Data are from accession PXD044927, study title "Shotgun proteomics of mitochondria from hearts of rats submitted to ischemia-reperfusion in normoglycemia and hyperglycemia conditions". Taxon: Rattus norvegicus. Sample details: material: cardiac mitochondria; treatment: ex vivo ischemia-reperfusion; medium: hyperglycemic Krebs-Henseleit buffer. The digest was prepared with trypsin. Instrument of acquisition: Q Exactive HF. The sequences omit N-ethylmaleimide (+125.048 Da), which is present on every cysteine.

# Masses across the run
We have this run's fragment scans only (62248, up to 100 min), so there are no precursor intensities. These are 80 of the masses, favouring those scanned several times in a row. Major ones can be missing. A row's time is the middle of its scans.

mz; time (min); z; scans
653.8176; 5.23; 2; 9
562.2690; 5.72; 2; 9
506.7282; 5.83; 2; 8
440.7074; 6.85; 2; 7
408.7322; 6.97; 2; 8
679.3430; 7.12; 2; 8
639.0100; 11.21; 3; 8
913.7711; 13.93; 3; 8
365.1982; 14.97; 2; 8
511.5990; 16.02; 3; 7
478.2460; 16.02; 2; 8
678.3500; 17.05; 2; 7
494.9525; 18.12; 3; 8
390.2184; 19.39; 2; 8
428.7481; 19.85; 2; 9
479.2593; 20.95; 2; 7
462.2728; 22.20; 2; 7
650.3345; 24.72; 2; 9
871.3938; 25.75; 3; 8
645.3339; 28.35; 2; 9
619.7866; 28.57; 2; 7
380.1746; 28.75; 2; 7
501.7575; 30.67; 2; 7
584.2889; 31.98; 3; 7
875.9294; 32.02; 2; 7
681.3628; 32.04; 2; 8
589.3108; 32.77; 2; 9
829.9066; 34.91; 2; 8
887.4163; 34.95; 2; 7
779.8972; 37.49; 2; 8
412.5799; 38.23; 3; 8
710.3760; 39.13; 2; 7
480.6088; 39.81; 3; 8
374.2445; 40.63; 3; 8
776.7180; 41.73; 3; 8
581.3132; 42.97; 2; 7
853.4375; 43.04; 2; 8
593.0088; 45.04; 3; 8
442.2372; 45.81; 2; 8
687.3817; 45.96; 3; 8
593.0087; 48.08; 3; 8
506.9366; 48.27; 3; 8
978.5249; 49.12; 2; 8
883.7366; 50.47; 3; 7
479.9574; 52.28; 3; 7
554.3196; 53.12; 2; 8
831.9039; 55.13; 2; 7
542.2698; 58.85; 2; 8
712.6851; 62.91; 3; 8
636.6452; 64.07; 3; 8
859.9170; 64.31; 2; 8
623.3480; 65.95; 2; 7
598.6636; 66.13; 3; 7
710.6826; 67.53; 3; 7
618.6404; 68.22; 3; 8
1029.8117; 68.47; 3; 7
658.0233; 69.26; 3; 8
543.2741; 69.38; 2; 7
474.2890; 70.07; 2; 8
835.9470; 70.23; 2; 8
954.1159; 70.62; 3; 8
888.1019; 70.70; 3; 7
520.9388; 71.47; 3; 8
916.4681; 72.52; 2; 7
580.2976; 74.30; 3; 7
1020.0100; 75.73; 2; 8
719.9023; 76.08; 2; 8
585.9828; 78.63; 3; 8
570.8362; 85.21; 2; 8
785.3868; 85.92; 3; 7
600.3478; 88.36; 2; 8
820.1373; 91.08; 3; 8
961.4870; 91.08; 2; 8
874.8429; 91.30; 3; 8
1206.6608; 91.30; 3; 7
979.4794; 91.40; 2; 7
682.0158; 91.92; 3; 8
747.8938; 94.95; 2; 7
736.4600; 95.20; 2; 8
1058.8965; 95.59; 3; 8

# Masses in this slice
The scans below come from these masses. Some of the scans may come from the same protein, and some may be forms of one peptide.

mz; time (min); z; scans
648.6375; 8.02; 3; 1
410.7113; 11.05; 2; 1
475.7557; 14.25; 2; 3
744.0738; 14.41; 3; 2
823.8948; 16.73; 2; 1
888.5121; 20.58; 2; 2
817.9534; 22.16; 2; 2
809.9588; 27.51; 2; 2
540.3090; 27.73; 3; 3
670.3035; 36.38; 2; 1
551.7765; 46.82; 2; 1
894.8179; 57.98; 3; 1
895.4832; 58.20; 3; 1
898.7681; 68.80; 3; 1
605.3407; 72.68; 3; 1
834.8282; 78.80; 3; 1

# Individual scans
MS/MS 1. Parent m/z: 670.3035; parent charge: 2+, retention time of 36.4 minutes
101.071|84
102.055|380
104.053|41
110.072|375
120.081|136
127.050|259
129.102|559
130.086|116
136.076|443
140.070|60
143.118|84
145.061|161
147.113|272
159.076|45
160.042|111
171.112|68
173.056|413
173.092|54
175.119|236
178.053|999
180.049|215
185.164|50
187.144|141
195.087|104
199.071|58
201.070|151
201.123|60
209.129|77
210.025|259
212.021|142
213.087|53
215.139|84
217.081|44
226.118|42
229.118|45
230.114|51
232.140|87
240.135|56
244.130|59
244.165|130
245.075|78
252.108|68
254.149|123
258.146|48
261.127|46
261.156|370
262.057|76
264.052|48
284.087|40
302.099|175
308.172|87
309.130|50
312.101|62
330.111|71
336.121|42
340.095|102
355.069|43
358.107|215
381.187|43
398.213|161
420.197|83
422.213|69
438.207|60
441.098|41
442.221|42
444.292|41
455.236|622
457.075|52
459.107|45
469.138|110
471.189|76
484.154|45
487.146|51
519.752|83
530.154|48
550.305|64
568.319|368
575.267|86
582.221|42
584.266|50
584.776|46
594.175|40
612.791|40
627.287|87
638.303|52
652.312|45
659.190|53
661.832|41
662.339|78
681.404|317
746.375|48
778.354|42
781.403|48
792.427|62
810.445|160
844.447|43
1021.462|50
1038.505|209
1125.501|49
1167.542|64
Assignments: 147.113: y1 +K, 261.156: y2 +N, 398.213: y3 +H, 455.236: y4 +G, 568.319: y5 +L, 681.404: y6 +L, 810.445: y7 +E, 1038.505: y8 +C, 519.752: y8²⁺, 1167.542: y9 +E, 173.056: b2 +GD, 302.099: b3 +E, 530.154: b4 +C, 129.102: y1-H2O, 130.086: y1-NH3, 244.130: y2-NH3, 381.187: y3-NH3, 438.207: y4-NH3, 575.267: y9-H2O²⁺, 284.087: b3-H2O, 145.061: a2, 308.172: int(LGH), 309.130: int(GHN), 422.213: int(LGHN), 469.138: int(ECE-H2O), 471.189: int(CEL), 487.146: int(ECE), 102.055: immonium E, 110.072: immonium H
Assignment: GDECELLGHNK
Certainty: 99%
Source protein: Elongation factor Tu, mitochondrial (Tufm, P85834)

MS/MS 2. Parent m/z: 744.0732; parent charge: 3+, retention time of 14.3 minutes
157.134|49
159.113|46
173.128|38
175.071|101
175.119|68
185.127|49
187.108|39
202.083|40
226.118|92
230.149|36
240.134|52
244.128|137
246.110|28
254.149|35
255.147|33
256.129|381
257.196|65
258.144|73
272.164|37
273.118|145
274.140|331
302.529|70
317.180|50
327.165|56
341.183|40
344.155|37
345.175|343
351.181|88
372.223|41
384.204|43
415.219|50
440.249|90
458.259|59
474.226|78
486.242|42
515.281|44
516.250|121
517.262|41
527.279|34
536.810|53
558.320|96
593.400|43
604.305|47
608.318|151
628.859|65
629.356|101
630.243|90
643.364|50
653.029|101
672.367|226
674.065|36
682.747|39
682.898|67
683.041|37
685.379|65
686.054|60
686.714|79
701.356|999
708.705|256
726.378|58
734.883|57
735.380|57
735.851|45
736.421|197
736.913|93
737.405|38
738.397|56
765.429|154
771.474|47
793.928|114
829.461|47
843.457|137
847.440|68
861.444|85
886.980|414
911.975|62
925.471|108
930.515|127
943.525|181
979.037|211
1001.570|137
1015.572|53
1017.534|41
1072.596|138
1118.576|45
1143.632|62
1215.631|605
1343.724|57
Assignments: 175.119: y1 +R, 604.305: y6, 701.356: y7 +P, 351.181: y7²⁺, 829.461: y8 +K, 1017.534: y10 +ST, 1118.576: y11 +T, 1215.631: y12 +P, 608.318: y12²⁺, 1343.724: y13 +K, 672.367: y13²⁺, 736.421: y14²⁺ +K, 793.928: y15²⁺ +D, 843.457: y16²⁺ +V, 886.980: y17²⁺ +S, 943.525: y18²⁺ +L, 979.037: y19²⁺ +A, 653.029: y19³⁺, 686.054: y20³⁺ +V, 175.071: b2 +SS, 274.140: b3 +V, 345.175: b4 +A, 458.259: b5 +L, 1015.572: b10, 765.429: b15²⁺, 255.147: y2-NH3, 256.129: b3-H2O, 327.165: b4-H2O, 440.249: b5-H2O, 527.279: b6-H2O, 317.180: a4, 738.397: p-NH3³⁺, 157.134: int(AL-CO), 159.113: int(SV-CO), 185.127: int(AL), 187.108: int(SV), 230.149: int(TK), 240.134: int(SVA-H2O), 244.128: int(DK), 246.110: int(SSA), 257.196: int(KK), 258.144: int(SVA), 372.223: int(DKK), 415.219: int(LSVD), 515.281: int(PTSTK)
Assignment: SSVALSVDKKPTSTKPSSSAPR
Certainty: 99%
Source protein: Microtubule-associated protein 4 (Map4, Q5M7W5)

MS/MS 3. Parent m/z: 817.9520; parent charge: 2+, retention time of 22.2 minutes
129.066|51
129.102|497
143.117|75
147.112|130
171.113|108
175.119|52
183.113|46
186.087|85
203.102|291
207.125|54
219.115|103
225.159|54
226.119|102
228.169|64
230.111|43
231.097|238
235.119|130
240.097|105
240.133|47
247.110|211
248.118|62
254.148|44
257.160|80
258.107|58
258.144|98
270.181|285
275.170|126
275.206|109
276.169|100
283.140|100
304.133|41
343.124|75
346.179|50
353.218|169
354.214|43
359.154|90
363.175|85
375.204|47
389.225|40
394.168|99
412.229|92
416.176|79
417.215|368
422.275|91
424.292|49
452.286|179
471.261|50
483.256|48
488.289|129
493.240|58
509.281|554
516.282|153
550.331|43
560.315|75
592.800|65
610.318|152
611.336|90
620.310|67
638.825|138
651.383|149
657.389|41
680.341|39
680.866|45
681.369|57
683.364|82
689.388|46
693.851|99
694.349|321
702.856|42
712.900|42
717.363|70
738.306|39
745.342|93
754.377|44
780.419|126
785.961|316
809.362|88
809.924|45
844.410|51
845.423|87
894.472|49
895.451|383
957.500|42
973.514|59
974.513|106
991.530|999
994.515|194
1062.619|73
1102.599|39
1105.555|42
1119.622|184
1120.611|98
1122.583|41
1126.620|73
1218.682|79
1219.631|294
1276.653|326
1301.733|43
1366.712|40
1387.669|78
Assignments: 147.112: y1 +K, 275.170: y2 +Q, 412.229: y3 +H, 509.281: y4 +P, 894.472: y8, 991.530: y9 +P, 1119.622: y10 +K, 560.315: y10²⁺, 1218.682: y11 +V, 683.364: y12²⁺ +M(ox), 171.113: b2 +GL, 270.181: b3 +V, 417.215: b4 +M(ox), 516.282: b5 +V, 1126.620: b11, 680.866: b13²⁺ +PH, 129.102: y1-H2O, 257.160: y2-H2O, 258.144: y2-NH3, 620.310: y5-NH3, 973.514: y9-H2O, 974.513: y9-NH3, 1102.599: y10-NH3, 1301.733: y12-CH4SO, 353.218: b4-CH4SO, 452.286: b5-CH4SO, 143.117: a2, 488.289: a5, 346.179: int(VM(ox)V), 363.175: int(QPH), 375.204: int(M(ox)VK), 483.256: int(PGSIQ), 681.369: b13²⁺ 13C
Assignment: GLVM(ox)VKPGSIQPHQK
Certainty: 90%
Source protein: Elongation factor Tu, mitochondrial (Tufm, P85834)
Probably mixed in: TEQGPQVDETQFKK, charge 2, m/z 817.90; its peaks: 231.097: b2, 275.206: y2, 359.154: b3, 416.176: b4, 422.275: y3, 550.331: y4, 651.383: y5, 780.419: y6, 895.451: y7, 994.515: y8, 1219.631: y10, 1276.653: y11

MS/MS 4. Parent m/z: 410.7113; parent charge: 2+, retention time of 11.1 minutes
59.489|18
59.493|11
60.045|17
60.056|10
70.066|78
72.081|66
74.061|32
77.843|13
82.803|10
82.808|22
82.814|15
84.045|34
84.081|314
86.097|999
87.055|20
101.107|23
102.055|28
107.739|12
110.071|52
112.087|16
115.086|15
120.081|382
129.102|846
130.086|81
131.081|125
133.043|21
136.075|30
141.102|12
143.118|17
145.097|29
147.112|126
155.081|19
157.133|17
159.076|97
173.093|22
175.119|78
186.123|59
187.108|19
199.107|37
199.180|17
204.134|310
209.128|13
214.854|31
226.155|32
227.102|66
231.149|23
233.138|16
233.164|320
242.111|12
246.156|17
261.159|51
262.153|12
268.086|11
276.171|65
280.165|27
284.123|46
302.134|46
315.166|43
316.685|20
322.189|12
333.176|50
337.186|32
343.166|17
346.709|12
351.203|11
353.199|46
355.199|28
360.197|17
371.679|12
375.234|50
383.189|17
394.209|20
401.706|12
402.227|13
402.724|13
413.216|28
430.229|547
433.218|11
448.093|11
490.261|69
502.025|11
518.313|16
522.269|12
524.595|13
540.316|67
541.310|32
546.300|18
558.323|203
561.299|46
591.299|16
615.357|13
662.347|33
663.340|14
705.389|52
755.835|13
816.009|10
Assignments: 175.119: y1 +R, 262.153: y2 +S, 375.234: y3 +L, 490.261: y4 +D, 561.299: y5 +A, 662.347: y6 +T, 159.076: b2 +SA, 242.111: b3-H2O, 60.045: a1, 131.081: a2, 401.706: p-H2O²⁺, 74.061: immonium T, 86.097: immonium L/I, 112.087: immonium R-NH3
Assignment: SATADLSR
Certainty: 99%
Source protein: Microtubule-associated protein 4 (Map4, Q5M7W5)

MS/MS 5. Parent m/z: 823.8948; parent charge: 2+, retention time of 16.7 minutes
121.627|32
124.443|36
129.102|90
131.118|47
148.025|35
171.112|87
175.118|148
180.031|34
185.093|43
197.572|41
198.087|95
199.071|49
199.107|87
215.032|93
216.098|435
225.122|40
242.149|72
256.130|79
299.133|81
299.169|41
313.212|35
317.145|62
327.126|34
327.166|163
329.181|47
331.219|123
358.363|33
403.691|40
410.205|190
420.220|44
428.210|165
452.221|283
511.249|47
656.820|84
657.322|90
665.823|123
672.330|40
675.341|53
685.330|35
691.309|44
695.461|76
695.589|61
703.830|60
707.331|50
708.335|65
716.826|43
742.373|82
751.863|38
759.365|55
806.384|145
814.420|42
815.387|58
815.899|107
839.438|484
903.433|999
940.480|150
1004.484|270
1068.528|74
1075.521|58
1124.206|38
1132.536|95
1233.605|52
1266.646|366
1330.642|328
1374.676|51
Assignments: 175.118: y1 +R, 806.384: y8, 403.691: y8²⁺, 903.433: y9 +P, 452.221: y9²⁺, 1004.484: y10 +T, 1075.521: y11 +A, 1132.536: y12 +G, 1330.642: y14 +PT, 665.823: y14²⁺, 216.098: b2 +NT, 317.145: b3 +T, 839.438: y9-CH4SO, 420.220: y9-CH4SO²⁺, 940.480: y10-CH4SO, 1266.646: y14-CH4SO, 656.820: y14-H2O²⁺, 198.087: b2-H2O, 199.071: b2-NH3, 299.133: b3-H2O, 815.387: p-NH3²⁺, 171.112: int(TP-CO), 199.107: int(TP), 256.130: int(PTG), 327.166: int(PTGA), 428.210: int(PTGAT), 657.322: y14-H2O²⁺ 13C
Assignment: NTTPTGATPPAGM(ox)ASTR
Certainty: 99%
Source protein: Microtubule-associated protein 4 (Map4, Q5M7W5)

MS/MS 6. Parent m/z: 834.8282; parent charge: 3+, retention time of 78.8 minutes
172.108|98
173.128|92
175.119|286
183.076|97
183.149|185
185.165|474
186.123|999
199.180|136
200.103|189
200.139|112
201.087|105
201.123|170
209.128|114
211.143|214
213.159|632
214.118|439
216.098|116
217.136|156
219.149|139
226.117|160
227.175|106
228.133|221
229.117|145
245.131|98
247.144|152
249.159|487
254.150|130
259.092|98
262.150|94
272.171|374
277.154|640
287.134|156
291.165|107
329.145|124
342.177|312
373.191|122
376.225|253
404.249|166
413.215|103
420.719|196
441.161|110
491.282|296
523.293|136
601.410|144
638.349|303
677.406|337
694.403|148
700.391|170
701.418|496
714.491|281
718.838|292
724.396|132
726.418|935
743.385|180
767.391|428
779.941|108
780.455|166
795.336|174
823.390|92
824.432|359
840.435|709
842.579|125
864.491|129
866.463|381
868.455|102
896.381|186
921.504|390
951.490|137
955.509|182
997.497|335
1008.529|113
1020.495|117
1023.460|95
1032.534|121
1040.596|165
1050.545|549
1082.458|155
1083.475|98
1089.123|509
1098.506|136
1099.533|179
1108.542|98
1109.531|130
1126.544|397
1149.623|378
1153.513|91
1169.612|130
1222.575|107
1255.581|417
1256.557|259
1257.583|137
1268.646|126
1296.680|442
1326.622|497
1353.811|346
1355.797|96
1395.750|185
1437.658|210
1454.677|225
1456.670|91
Assignments: 175.119: y1 +R, 601.410: y5, 714.491: y6 +L, 842.579: y7 +K, 1353.811: y12, 677.406: y12²⁺, 1040.596: y19²⁺, 1089.123: y20²⁺ +P, 726.418: y20³⁺, 213.159: b2 +VI, 185.165: a2
Assignment: VILPPGKELAMPGEDLKLSLILR
Certainty: 90%
Source protein: Elongation factor Tu, mitochondrial (Tufm, P85834)

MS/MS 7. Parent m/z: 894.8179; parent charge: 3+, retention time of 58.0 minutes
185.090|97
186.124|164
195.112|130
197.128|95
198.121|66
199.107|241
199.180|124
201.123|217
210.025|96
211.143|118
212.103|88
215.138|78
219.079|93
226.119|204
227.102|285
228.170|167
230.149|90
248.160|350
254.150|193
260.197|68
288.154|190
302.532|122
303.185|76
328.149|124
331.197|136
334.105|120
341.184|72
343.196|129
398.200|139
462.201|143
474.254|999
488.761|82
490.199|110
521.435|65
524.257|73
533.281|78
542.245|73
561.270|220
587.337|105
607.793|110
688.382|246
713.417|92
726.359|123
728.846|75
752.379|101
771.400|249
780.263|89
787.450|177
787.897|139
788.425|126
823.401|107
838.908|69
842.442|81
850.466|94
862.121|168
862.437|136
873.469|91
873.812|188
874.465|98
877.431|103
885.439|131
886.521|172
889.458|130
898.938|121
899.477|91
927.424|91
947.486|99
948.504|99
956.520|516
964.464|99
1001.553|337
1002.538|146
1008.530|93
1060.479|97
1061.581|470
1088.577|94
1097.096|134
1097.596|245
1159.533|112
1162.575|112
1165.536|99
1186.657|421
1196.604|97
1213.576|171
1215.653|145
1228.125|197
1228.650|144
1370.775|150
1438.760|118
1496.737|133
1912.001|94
Assignments: 248.160: y2 +TK, 474.254: y4 +PE, 587.337: y5 +L, 688.382: y6 +T, 787.450: y7 +V, 886.521: y8 +V, 1001.553: y9 +D, 1186.657: y11 +GK, 1370.775: y13 +AL, 1912.001: y18, 956.520: y18²⁺, 1061.581: y20²⁺ +PL, 1097.096: y21²⁺ +A, 1228.125: y23²⁺ +DM(ox), 228.170: b2 +VK, 343.196: b3 +D, 561.270: b5 +M(ox)A, 771.400: b7 +PL, 1213.576: b11, 1496.737: b14 +VAL, 948.504: b18²⁺, 230.149: y2-H2O, 899.477: y17-NH3²⁺, 1088.577: y21-NH3²⁺, 211.143: b2-NH3, 850.466: b8-H2O, 186.124: int(GK), 197.128: int(TL-H2O), 199.107: int(PE-CO), 201.123: int(VT), 215.138: int(TL), 219.079: int(M(ox)A), 227.102: int(PE), 328.149: int(PET), 334.105: int(DM(ox)A), 462.201: int(KDM(ox)A), 542.245: int(PESEV), 1097.596: y21²⁺ 13C
Assignment: VKDM(ox)APLPESEVALGKDVVTLPETK
Certainty: 99%
Source protein: Microtubule-associated protein 4 (Map4, Q5M7W5)

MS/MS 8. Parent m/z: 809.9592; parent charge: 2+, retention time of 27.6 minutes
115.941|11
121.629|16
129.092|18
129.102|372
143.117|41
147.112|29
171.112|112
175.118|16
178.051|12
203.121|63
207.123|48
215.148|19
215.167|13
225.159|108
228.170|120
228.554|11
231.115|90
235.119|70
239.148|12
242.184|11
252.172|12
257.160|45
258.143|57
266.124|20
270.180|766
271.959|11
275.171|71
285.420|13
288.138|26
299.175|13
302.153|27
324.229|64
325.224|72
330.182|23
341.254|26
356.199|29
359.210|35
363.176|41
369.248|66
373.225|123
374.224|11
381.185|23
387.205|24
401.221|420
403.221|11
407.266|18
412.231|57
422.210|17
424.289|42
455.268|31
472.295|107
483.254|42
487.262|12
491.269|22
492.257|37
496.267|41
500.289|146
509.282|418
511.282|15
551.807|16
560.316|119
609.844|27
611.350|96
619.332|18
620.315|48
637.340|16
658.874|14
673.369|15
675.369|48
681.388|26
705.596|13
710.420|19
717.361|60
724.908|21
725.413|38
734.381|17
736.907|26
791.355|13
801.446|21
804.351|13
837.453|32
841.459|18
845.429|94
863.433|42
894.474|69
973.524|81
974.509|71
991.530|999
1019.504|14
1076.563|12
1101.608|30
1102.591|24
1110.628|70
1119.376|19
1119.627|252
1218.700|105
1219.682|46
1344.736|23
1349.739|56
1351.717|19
Compared with scan 3, the neutral mass is about 15.99 Da lighter. Recurring here: that scan's y2, y3, y4, y8, y9, y10, y10²⁺ and y11. Moved by the same mass, divided by the ion's charge: scan 3's b4 to 401.221, b5 to 500.289, b11 to 1110.628, y12²⁺ to 675.369.
Assignments: 147.112: y1 +K, 275.171: y2 +Q, 412.231: y3 +H, 509.282: y4 +P, 637.340: y5 +Q, 837.453: y7 +SI, 894.474: y8 +G, 991.530: y9 +P, 496.267: y9²⁺, 1119.627: y10 +K, 560.316: y10²⁺, 1218.700: y11 +V, 609.844: y11²⁺, 1349.739: y12 +M, 675.369: y12²⁺, 724.908: y13²⁺ +V, 171.112: b2 +GL, 270.180: b3 +V, 401.221: b4 +M, 500.289: b5 +V, 1110.628: b11, 1344.736: b13 +PH, 736.907: b14²⁺ +Q, 129.102: y1-H2O, 257.160: y2-H2O, 258.143: y2-NH3, 491.269: y4-H2O, 492.257: y4-NH3, 620.315: y5-NH3, 973.524: y9-H2O, 974.509: y9-NH3, 487.262: y9-H2O²⁺, 1101.608: y10-H2O, 1102.591: y10-NH3, 551.807: y10-NH3²⁺, 252.172: b3-H2O, 611.350: b6-NH3, 143.117: a2, 242.184: a3, 373.225: a4, 472.295: a5, 801.446: p-NH3²⁺, 203.121: int(VM-CO), 207.123: int(PH-CO), 228.170: int(VK), 231.115: int(VM), 235.119: int(PH), 266.124: int(HQ), 325.224: int(VKP), 330.182: int(VMV), 359.210: int(MVK), 363.176: int(QPH), 483.254: int(PGSIQ)
Assignment: GLVMVKPGSIQPHQK
Certainty: 99%
Source protein: Elongation factor Tu, mitochondrial (Tufm, P85834)

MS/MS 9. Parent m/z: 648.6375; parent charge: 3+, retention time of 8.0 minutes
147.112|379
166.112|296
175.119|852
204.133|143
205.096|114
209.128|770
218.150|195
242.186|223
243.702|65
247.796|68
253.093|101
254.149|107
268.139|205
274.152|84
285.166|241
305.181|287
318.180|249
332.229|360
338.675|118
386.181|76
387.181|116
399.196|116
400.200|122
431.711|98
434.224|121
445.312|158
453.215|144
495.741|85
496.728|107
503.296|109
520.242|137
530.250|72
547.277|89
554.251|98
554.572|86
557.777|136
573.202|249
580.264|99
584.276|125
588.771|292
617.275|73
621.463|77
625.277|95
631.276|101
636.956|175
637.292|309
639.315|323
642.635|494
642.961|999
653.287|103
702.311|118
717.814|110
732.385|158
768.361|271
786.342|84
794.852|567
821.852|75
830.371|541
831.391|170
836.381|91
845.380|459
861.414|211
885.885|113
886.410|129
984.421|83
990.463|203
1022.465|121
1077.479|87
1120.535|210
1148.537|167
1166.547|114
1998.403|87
Assignments: 175.119: y1 +R, 166.112: y2²⁺ +R, 274.152: y4²⁺ +SE, 338.675: y5²⁺ +E, 520.242: y8²⁺ +SFE, 588.771: y9²⁺ +H, 653.287: y10²⁺ +E, 717.814: y11²⁺ +E, 830.371: y13²⁺ +PQ, 285.166: b2 +QR, 639.315: b5 +PQE, 768.361: b6 +E, 453.215: b7²⁺ +H, 496.728: b8²⁺ +S, 1022.465: y8-NH3, 580.264: y9-NH3²⁺, 821.852: y13-NH3²⁺, 268.139: b2-NH3, 642.635: p-H2O³⁺, 642.961: p-NH3³⁺
Assignment: QRPQEEHSFEESERR
Certainty: 99%
Source protein: Large ribosomal subunit protein mL40 (Mrpl40, P83565)

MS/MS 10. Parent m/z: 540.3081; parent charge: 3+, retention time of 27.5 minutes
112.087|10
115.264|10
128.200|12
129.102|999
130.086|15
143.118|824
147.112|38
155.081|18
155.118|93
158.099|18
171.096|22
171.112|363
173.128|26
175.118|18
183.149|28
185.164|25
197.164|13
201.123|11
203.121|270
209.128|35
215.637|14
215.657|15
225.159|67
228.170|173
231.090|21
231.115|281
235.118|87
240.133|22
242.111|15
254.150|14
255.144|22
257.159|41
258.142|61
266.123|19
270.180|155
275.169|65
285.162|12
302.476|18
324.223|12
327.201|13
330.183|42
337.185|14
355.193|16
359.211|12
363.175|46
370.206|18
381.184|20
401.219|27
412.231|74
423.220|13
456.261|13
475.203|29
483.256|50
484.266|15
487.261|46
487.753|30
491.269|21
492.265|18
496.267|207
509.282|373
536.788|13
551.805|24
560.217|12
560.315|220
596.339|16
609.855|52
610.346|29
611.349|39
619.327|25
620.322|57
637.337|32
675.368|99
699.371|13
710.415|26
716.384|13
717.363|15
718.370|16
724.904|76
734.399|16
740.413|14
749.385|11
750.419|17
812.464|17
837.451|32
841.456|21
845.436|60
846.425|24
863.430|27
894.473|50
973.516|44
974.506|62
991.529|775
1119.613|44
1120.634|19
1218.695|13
The same neutral mass as scan 8, at another charge and at about the same time. The peaks in common include that scan's y9, y9²⁺, y10, y10²⁺, y11, y11²⁺, y12²⁺ and y13²⁺.
Assignments: 147.112: y1 +K, 275.169: y2 +Q, 412.231: y3 +H, 509.282: y4 +P, 255.144: y4²⁺, 637.337: y5 +Q, 750.419: y6 +I, 837.451: y7 +S, 894.473: y8 +G, 991.529: y9 +P, 496.267: y9²⁺, 1119.613: y10 +K, 560.315: y10²⁺, 1218.695: y11 +V, 609.855: y11²⁺, 675.368: y12²⁺ +M, 724.904: y13²⁺ +V, 171.112: b2 +GL, 270.180: b3 +V, 401.219: b4 +M, 129.102: y1-H2O, 130.086: y1-NH3, 257.159: y2-H2O, 258.142: y2-NH3, 491.269: y4-H2O, 620.322: y5-NH3, 973.516: y9-H2O, 974.506: y9-NH3, 487.261: y9-H2O²⁺, 487.753: y9-NH3²⁺, 551.805: y10-NH3²⁺, 716.384: y13-NH3²⁺, 611.349: b6-NH3, 143.118: a2, 155.081: int(PG), 173.128: int(SI-CO), 201.123: int(SI), 203.121: int(VM-CO), 228.170: int(VK), 231.115: int(VM), 235.118: int(PH), 242.111: int(PGS), 266.123: int(HQ), 330.183: int(VMV), 355.193: int(PGSI), 359.211: int(MVK), 363.175: int(QPH), 370.206: int(KPGS), 456.261: int(MVKP), 483.256: int(PGSIQ)
Assignment: GLVMVKPGSIQPHQK
Certainty: 99%
Source protein: Elongation factor Tu, mitochondrial (Tufm, P85834)

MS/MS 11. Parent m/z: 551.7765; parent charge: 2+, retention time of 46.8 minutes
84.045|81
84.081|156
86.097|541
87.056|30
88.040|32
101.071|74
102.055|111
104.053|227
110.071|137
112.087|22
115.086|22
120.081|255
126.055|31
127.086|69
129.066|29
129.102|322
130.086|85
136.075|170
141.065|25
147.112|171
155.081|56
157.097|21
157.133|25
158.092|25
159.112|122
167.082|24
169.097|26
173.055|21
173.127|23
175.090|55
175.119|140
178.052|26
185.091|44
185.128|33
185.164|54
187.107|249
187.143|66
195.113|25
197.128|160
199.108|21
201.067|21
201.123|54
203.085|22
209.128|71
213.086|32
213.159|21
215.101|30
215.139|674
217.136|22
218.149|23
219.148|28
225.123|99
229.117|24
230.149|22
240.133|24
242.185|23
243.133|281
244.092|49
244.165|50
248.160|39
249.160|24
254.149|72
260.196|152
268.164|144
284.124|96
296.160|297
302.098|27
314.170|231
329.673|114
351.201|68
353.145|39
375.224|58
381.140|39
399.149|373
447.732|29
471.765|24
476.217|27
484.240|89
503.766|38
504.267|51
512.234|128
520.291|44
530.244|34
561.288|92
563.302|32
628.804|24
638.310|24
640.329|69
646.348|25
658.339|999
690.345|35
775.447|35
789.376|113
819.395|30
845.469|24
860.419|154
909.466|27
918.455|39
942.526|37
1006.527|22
Assignments: 147.112: y1 +K, 260.196: y2 +L, 375.224: y3 +D, 504.267: y4 +E, 561.288: y5 +G, 658.339: y6 +P, 329.673: y6²⁺, 789.376: y7 +M, 860.419: y8 +A, 243.133: b2 +EL, 314.170: b3 +A, 129.102: y1-H2O, 130.086: y1-NH3, 242.185: y2-H2O, 640.329: y6-H2O, 225.123: b2-H2O, 296.160: b3-H2O, 102.055: a1, 215.139: a2, 127.086: int(PG-CO), 155.081: int(PG), 157.133: int(LA-CO), 175.090: int(AM-CO), 185.128: int(LA), 201.123: int(DL-CO), 203.085: int(AM), 229.117: int(DL), 284.124: int(PGE), 302.098: int(GED), 399.149: int(PGED), 512.234: int(PGEDL), 84.045: immonium E-H2O, 84.081: immonium K-NH3, 86.097: immonium L/I, 88.040: immonium D, 104.053: immonium M
Assignment: ELAMPGEDLK
Certainty: 99%
Source protein: Elongation factor Tu, mitochondrial (Tufm, P85834)

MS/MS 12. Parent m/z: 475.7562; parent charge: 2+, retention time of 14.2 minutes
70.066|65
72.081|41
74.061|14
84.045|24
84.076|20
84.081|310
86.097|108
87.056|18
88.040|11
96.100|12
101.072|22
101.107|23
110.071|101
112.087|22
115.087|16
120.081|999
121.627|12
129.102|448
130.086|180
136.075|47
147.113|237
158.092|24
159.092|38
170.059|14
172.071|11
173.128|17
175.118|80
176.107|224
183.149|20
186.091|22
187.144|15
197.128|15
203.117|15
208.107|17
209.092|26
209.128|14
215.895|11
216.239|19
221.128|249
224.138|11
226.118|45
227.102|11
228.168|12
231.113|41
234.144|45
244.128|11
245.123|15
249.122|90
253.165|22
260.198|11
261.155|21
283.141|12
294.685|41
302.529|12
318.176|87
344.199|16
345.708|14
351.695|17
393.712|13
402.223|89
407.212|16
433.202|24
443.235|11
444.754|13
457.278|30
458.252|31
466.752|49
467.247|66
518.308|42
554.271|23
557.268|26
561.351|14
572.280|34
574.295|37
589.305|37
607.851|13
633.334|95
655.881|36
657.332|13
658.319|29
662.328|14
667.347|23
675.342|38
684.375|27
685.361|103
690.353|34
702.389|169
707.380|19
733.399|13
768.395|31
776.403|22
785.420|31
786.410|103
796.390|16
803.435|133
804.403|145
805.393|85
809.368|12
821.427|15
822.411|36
Assignments: 147.113: y1 +K, 261.155: y2 +N, 318.176: y3 +G, 433.202: y4 +D, 589.305: y5 +R, 702.389: y6 +L, 351.695: y6²⁺, 803.435: y7 +T, 402.223: y7²⁺, 249.122: b2 +FT, 518.308: b4 +LR, 633.334: b5 +D, 690.353: b6 +G, 804.403: b7 +N, 129.102: y1-H2O, 130.086: y1-NH3, 244.128: y2-NH3, 572.280: y5-NH3, 684.375: y6-H2O, 685.361: y6-NH3, 785.420: y7-H2O, 786.410: y7-NH3, 393.712: y7-NH3²⁺, 231.113: b2-H2O, 344.199: b3-H2O, 221.128: a2, 776.403: a7, 466.752: p-H2O²⁺, 467.247: p-NH3²⁺, 172.071: int(GN), 74.061: immonium T, 84.081: immonium K-NH3, 86.097: immonium L/I, 87.056: immonium N, 88.040: immonium D, 101.107: immonium K, 112.087: immonium R-NH3, 120.081: immonium F
Assignment: FTLRDGNK
Certainty: 99%
Source protein: Elongation factor Tu, mitochondrial (Tufm, P85834)

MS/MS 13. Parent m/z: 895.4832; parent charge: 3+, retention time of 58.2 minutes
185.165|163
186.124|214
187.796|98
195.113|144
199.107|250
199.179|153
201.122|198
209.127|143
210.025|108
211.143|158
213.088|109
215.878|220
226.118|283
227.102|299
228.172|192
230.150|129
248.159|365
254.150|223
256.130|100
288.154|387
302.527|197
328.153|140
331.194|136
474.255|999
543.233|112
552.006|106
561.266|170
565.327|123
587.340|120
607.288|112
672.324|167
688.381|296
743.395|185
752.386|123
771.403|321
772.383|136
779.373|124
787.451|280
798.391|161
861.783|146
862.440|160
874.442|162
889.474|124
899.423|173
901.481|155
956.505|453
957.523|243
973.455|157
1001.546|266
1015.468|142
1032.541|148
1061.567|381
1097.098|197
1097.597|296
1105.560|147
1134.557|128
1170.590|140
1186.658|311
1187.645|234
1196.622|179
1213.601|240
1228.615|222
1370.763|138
Assignments: 248.159: y2 +TK, 474.255: y4 +PE, 587.340: y5 +L, 688.381: y6 +T, 787.451: y7 +V, 1001.546: y9 +DV, 565.327: y10²⁺ +K, 1186.658: y11 +G, 1370.763: y13 +AL, 956.505: y18²⁺, 1061.567: y20²⁺ +PL, 1097.098: y21²⁺ +A, 861.783: y24³⁺ +KDM(ox), 228.172: b2 +VK, 561.266: b5 +DM(ox)A, 771.403: b7 +PL, 607.288: b11²⁺, 230.150: y2-H2O, 211.143: b2-NH3, 1097.597: y21²⁺ 13C
Assignment: VKDM(ox)APLPESEVALGKDVVTLPETK as its M+2 isotope
Certainty: 99%
Source protein: Microtubule-associated protein 4 (Map4, Q5M7W5)

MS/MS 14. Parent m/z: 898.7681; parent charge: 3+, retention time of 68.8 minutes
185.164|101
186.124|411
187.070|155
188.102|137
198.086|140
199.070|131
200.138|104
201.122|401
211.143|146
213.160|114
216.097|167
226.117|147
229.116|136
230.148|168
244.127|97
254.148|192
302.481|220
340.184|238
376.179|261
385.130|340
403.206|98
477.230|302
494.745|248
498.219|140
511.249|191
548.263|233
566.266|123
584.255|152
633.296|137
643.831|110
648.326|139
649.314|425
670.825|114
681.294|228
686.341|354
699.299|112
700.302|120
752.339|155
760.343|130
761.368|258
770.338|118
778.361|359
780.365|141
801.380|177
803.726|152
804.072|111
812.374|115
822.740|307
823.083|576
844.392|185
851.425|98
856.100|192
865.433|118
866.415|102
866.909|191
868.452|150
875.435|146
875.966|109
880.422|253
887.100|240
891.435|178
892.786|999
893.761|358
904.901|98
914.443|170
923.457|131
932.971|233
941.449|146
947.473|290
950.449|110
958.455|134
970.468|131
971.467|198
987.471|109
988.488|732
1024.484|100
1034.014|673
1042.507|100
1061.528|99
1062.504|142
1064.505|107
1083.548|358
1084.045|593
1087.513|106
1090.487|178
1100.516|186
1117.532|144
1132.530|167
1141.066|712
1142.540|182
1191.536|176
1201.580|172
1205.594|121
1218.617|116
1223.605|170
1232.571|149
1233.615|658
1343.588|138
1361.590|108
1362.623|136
Assignments: 376.179: y3 +KDN, 477.230: y4 +T, 548.263: y5 +A, 649.314: y6 +T, 778.361: y7 +E, 891.435: y8 +L, 988.488: y9 +P, 494.745: y9²⁺, 1117.532: y10 +E, 1232.571: y11 +D, 1361.590: y12 +E, 681.294: y12²⁺, 216.097: b2 +QS, 958.455: b18²⁺, 1223.605: b23²⁺, 760.343: y7-H2O, 970.468: y9-H2O, 971.467: y9-NH3, 1100.516: y10-NH3, 1343.588: y12-H2O, 198.086: b2-H2O, 199.070: b2-NH3, 385.130: b4-NH3, 498.219: b5-NH3, 584.255: b6-H2O, 699.299: b7-H2O, 941.449: b9-NH3, 1201.580: b12-H2O, 780.365: b15-NH3²⁺, 844.392: b16-H2O²⁺, 1064.505: b20-H2O²⁺, 188.102: a2, 340.184: int(EPL), 700.302: b7-H2O 13C
Assignment: QSEGLSDKLGFGLEDEPLETATKDN as its M+1 isotope
Certainty: 99%
Source protein: Erlin-2 (Erlin2, B5DEH2)

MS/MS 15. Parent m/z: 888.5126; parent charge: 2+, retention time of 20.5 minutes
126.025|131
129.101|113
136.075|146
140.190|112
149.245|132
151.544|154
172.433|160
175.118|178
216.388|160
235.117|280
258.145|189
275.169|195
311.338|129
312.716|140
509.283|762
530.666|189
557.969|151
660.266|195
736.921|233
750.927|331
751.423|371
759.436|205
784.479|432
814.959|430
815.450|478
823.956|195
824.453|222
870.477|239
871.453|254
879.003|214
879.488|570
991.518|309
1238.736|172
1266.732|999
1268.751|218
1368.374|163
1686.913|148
Assignments: 275.169: y2 +QK, 509.283: y4 +PH, 991.518: y9, 784.479: b7, 1266.732: b12, 750.927: b14²⁺ +PH, 814.959: b15²⁺ +Q, 129.101: y1-H2O, 258.145: y2-NH3, 1238.736: a12, 879.003: p-H2O²⁺, 879.488: p-NH3²⁺, 235.117: int(PH), 751.423: b14²⁺ 13C
Assignment: RGLVMVKPGSIQPHQK as its M+1 isotope
Certainty: 75%
Source protein: Elongation factor Tu, mitochondrial (Tufm, P85834), if the peptide is right

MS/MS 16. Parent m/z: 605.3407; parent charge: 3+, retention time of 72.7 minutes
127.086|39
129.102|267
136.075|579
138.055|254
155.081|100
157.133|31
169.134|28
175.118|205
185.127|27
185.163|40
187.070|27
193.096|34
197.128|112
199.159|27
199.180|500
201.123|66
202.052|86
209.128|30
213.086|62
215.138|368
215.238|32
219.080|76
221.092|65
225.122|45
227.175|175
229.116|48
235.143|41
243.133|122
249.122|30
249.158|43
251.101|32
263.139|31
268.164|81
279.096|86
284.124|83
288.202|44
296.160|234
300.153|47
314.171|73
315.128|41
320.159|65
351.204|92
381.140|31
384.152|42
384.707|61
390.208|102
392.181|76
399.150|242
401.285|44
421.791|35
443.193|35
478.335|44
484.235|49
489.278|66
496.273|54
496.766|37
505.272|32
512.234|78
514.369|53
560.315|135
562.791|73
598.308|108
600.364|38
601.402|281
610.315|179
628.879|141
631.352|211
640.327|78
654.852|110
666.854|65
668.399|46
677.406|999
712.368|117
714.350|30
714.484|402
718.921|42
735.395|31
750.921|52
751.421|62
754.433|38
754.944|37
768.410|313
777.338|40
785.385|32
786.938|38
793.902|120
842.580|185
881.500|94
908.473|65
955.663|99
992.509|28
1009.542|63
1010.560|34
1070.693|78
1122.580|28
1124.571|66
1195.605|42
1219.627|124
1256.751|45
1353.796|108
Against scan 6, the neutral mass is about 688.46 Da lighter. Shared peaks include scan 6's y1, y5, y6, y7, y12 and y12²⁺.
Assignments: 175.118: y1 +R, 288.202: y2 +L, 401.285: y3 +I, 514.369: y4 +L, 601.402: y5 +S, 714.484: y6 +L, 842.580: y7 +K, 421.791: y7²⁺, 955.663: y8 +L, 478.335: y8²⁺, 1070.693: y9 +D, 600.364: y10²⁺ +E, 1256.751: y11 +G, 628.879: y11²⁺, 1353.796: y12 +P, 677.406: y12²⁺, 750.921: y13²⁺ +M(ox), 243.133: b2 +EL, 314.171: b3 +A, 668.399: y12-H2O²⁺, 718.921: y13-CH4SO²⁺, 225.122: b2-H2O, 296.160: b3-H2O, 443.193: b4-H2O, 1195.605: b11-H2O, 598.308: b11-H2O²⁺, 215.138: a2, 284.124: int(PGE), 399.150: int(PGED), 512.234: int(PGEDL), 640.327: int(PGEDLK), 751.421: y13²⁺ 13C
Assignment: ELAM(ox)PGEDLKLSLILR
Certainty: 99%
Source protein: Elongation factor Tu, mitochondrial (Tufm, P85834)
Probably mixed in: LLYDLADQLHAAVGASR, charge 3, m/z 604.99; its peaks: 227.175: b2, 390.208: y4, 489.278: y5, 560.315: y6, 631.352: y7, 768.410: y8, 1124.571: y11

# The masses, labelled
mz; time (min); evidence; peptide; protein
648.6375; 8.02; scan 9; QRPQEEHSFEESERR; Mrpl40
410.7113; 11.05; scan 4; SATADLSR; Map4
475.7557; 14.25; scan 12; FTLRDGNK; Tufm
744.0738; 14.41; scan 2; SSVALSVDKKPTSTKPSSSAPR; Map4
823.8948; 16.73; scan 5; NTTPTGATPPAGM(ox)ASTR; Map4
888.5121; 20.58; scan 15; RGLVMVKPGSIQPHQK as its M+1 isotope (uncertain); Tufm, if the peptide is right
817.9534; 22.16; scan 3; GLVM(ox)VKPGSIQPHQK; Tufm
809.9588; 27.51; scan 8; GLVMVKPGSIQPHQK; Tufm
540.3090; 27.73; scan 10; GLVMVKPGSIQPHQK; Tufm
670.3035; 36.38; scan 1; GDECELLGHNK; Tufm
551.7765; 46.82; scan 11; ELAMPGEDLK; Tufm
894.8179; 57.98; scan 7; VKDM(ox)APLPESEVALGKDVVTLPETK; Map4
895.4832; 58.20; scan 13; VKDM(ox)APLPESEVALGKDVVTLPETK as its M+2 isotope; Map4
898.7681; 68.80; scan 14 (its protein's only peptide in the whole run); QSEGLSDKLGFGLEDEPLETATKDN as its M+1 isotope; Erlin2 (rests on one peptide)
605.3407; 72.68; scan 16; ELAM(ox)PGEDLKLSLILR; Tufm
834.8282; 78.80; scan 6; VILPPGKELAMPGEDLKLSLILR; Tufm

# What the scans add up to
- Scans 1, 3, 6, 8, 10, 11, 12 and 16: 6 peptides of Elongation factor Tu, mitochondrial (Tufm, P85834). These scans cover residues 287-297, 337-351, 389-411 and 422-429 of its 452 residues. Scan 15 may belong here too.
- Scans 2, 4, 5, 7 and 13: 4 peptides of Microtubule-associated protein 4 (Map4, Q5M7W5). These scans cover residues 474-498, 827-834, 846-862 and 872-893 of its 1057 residues.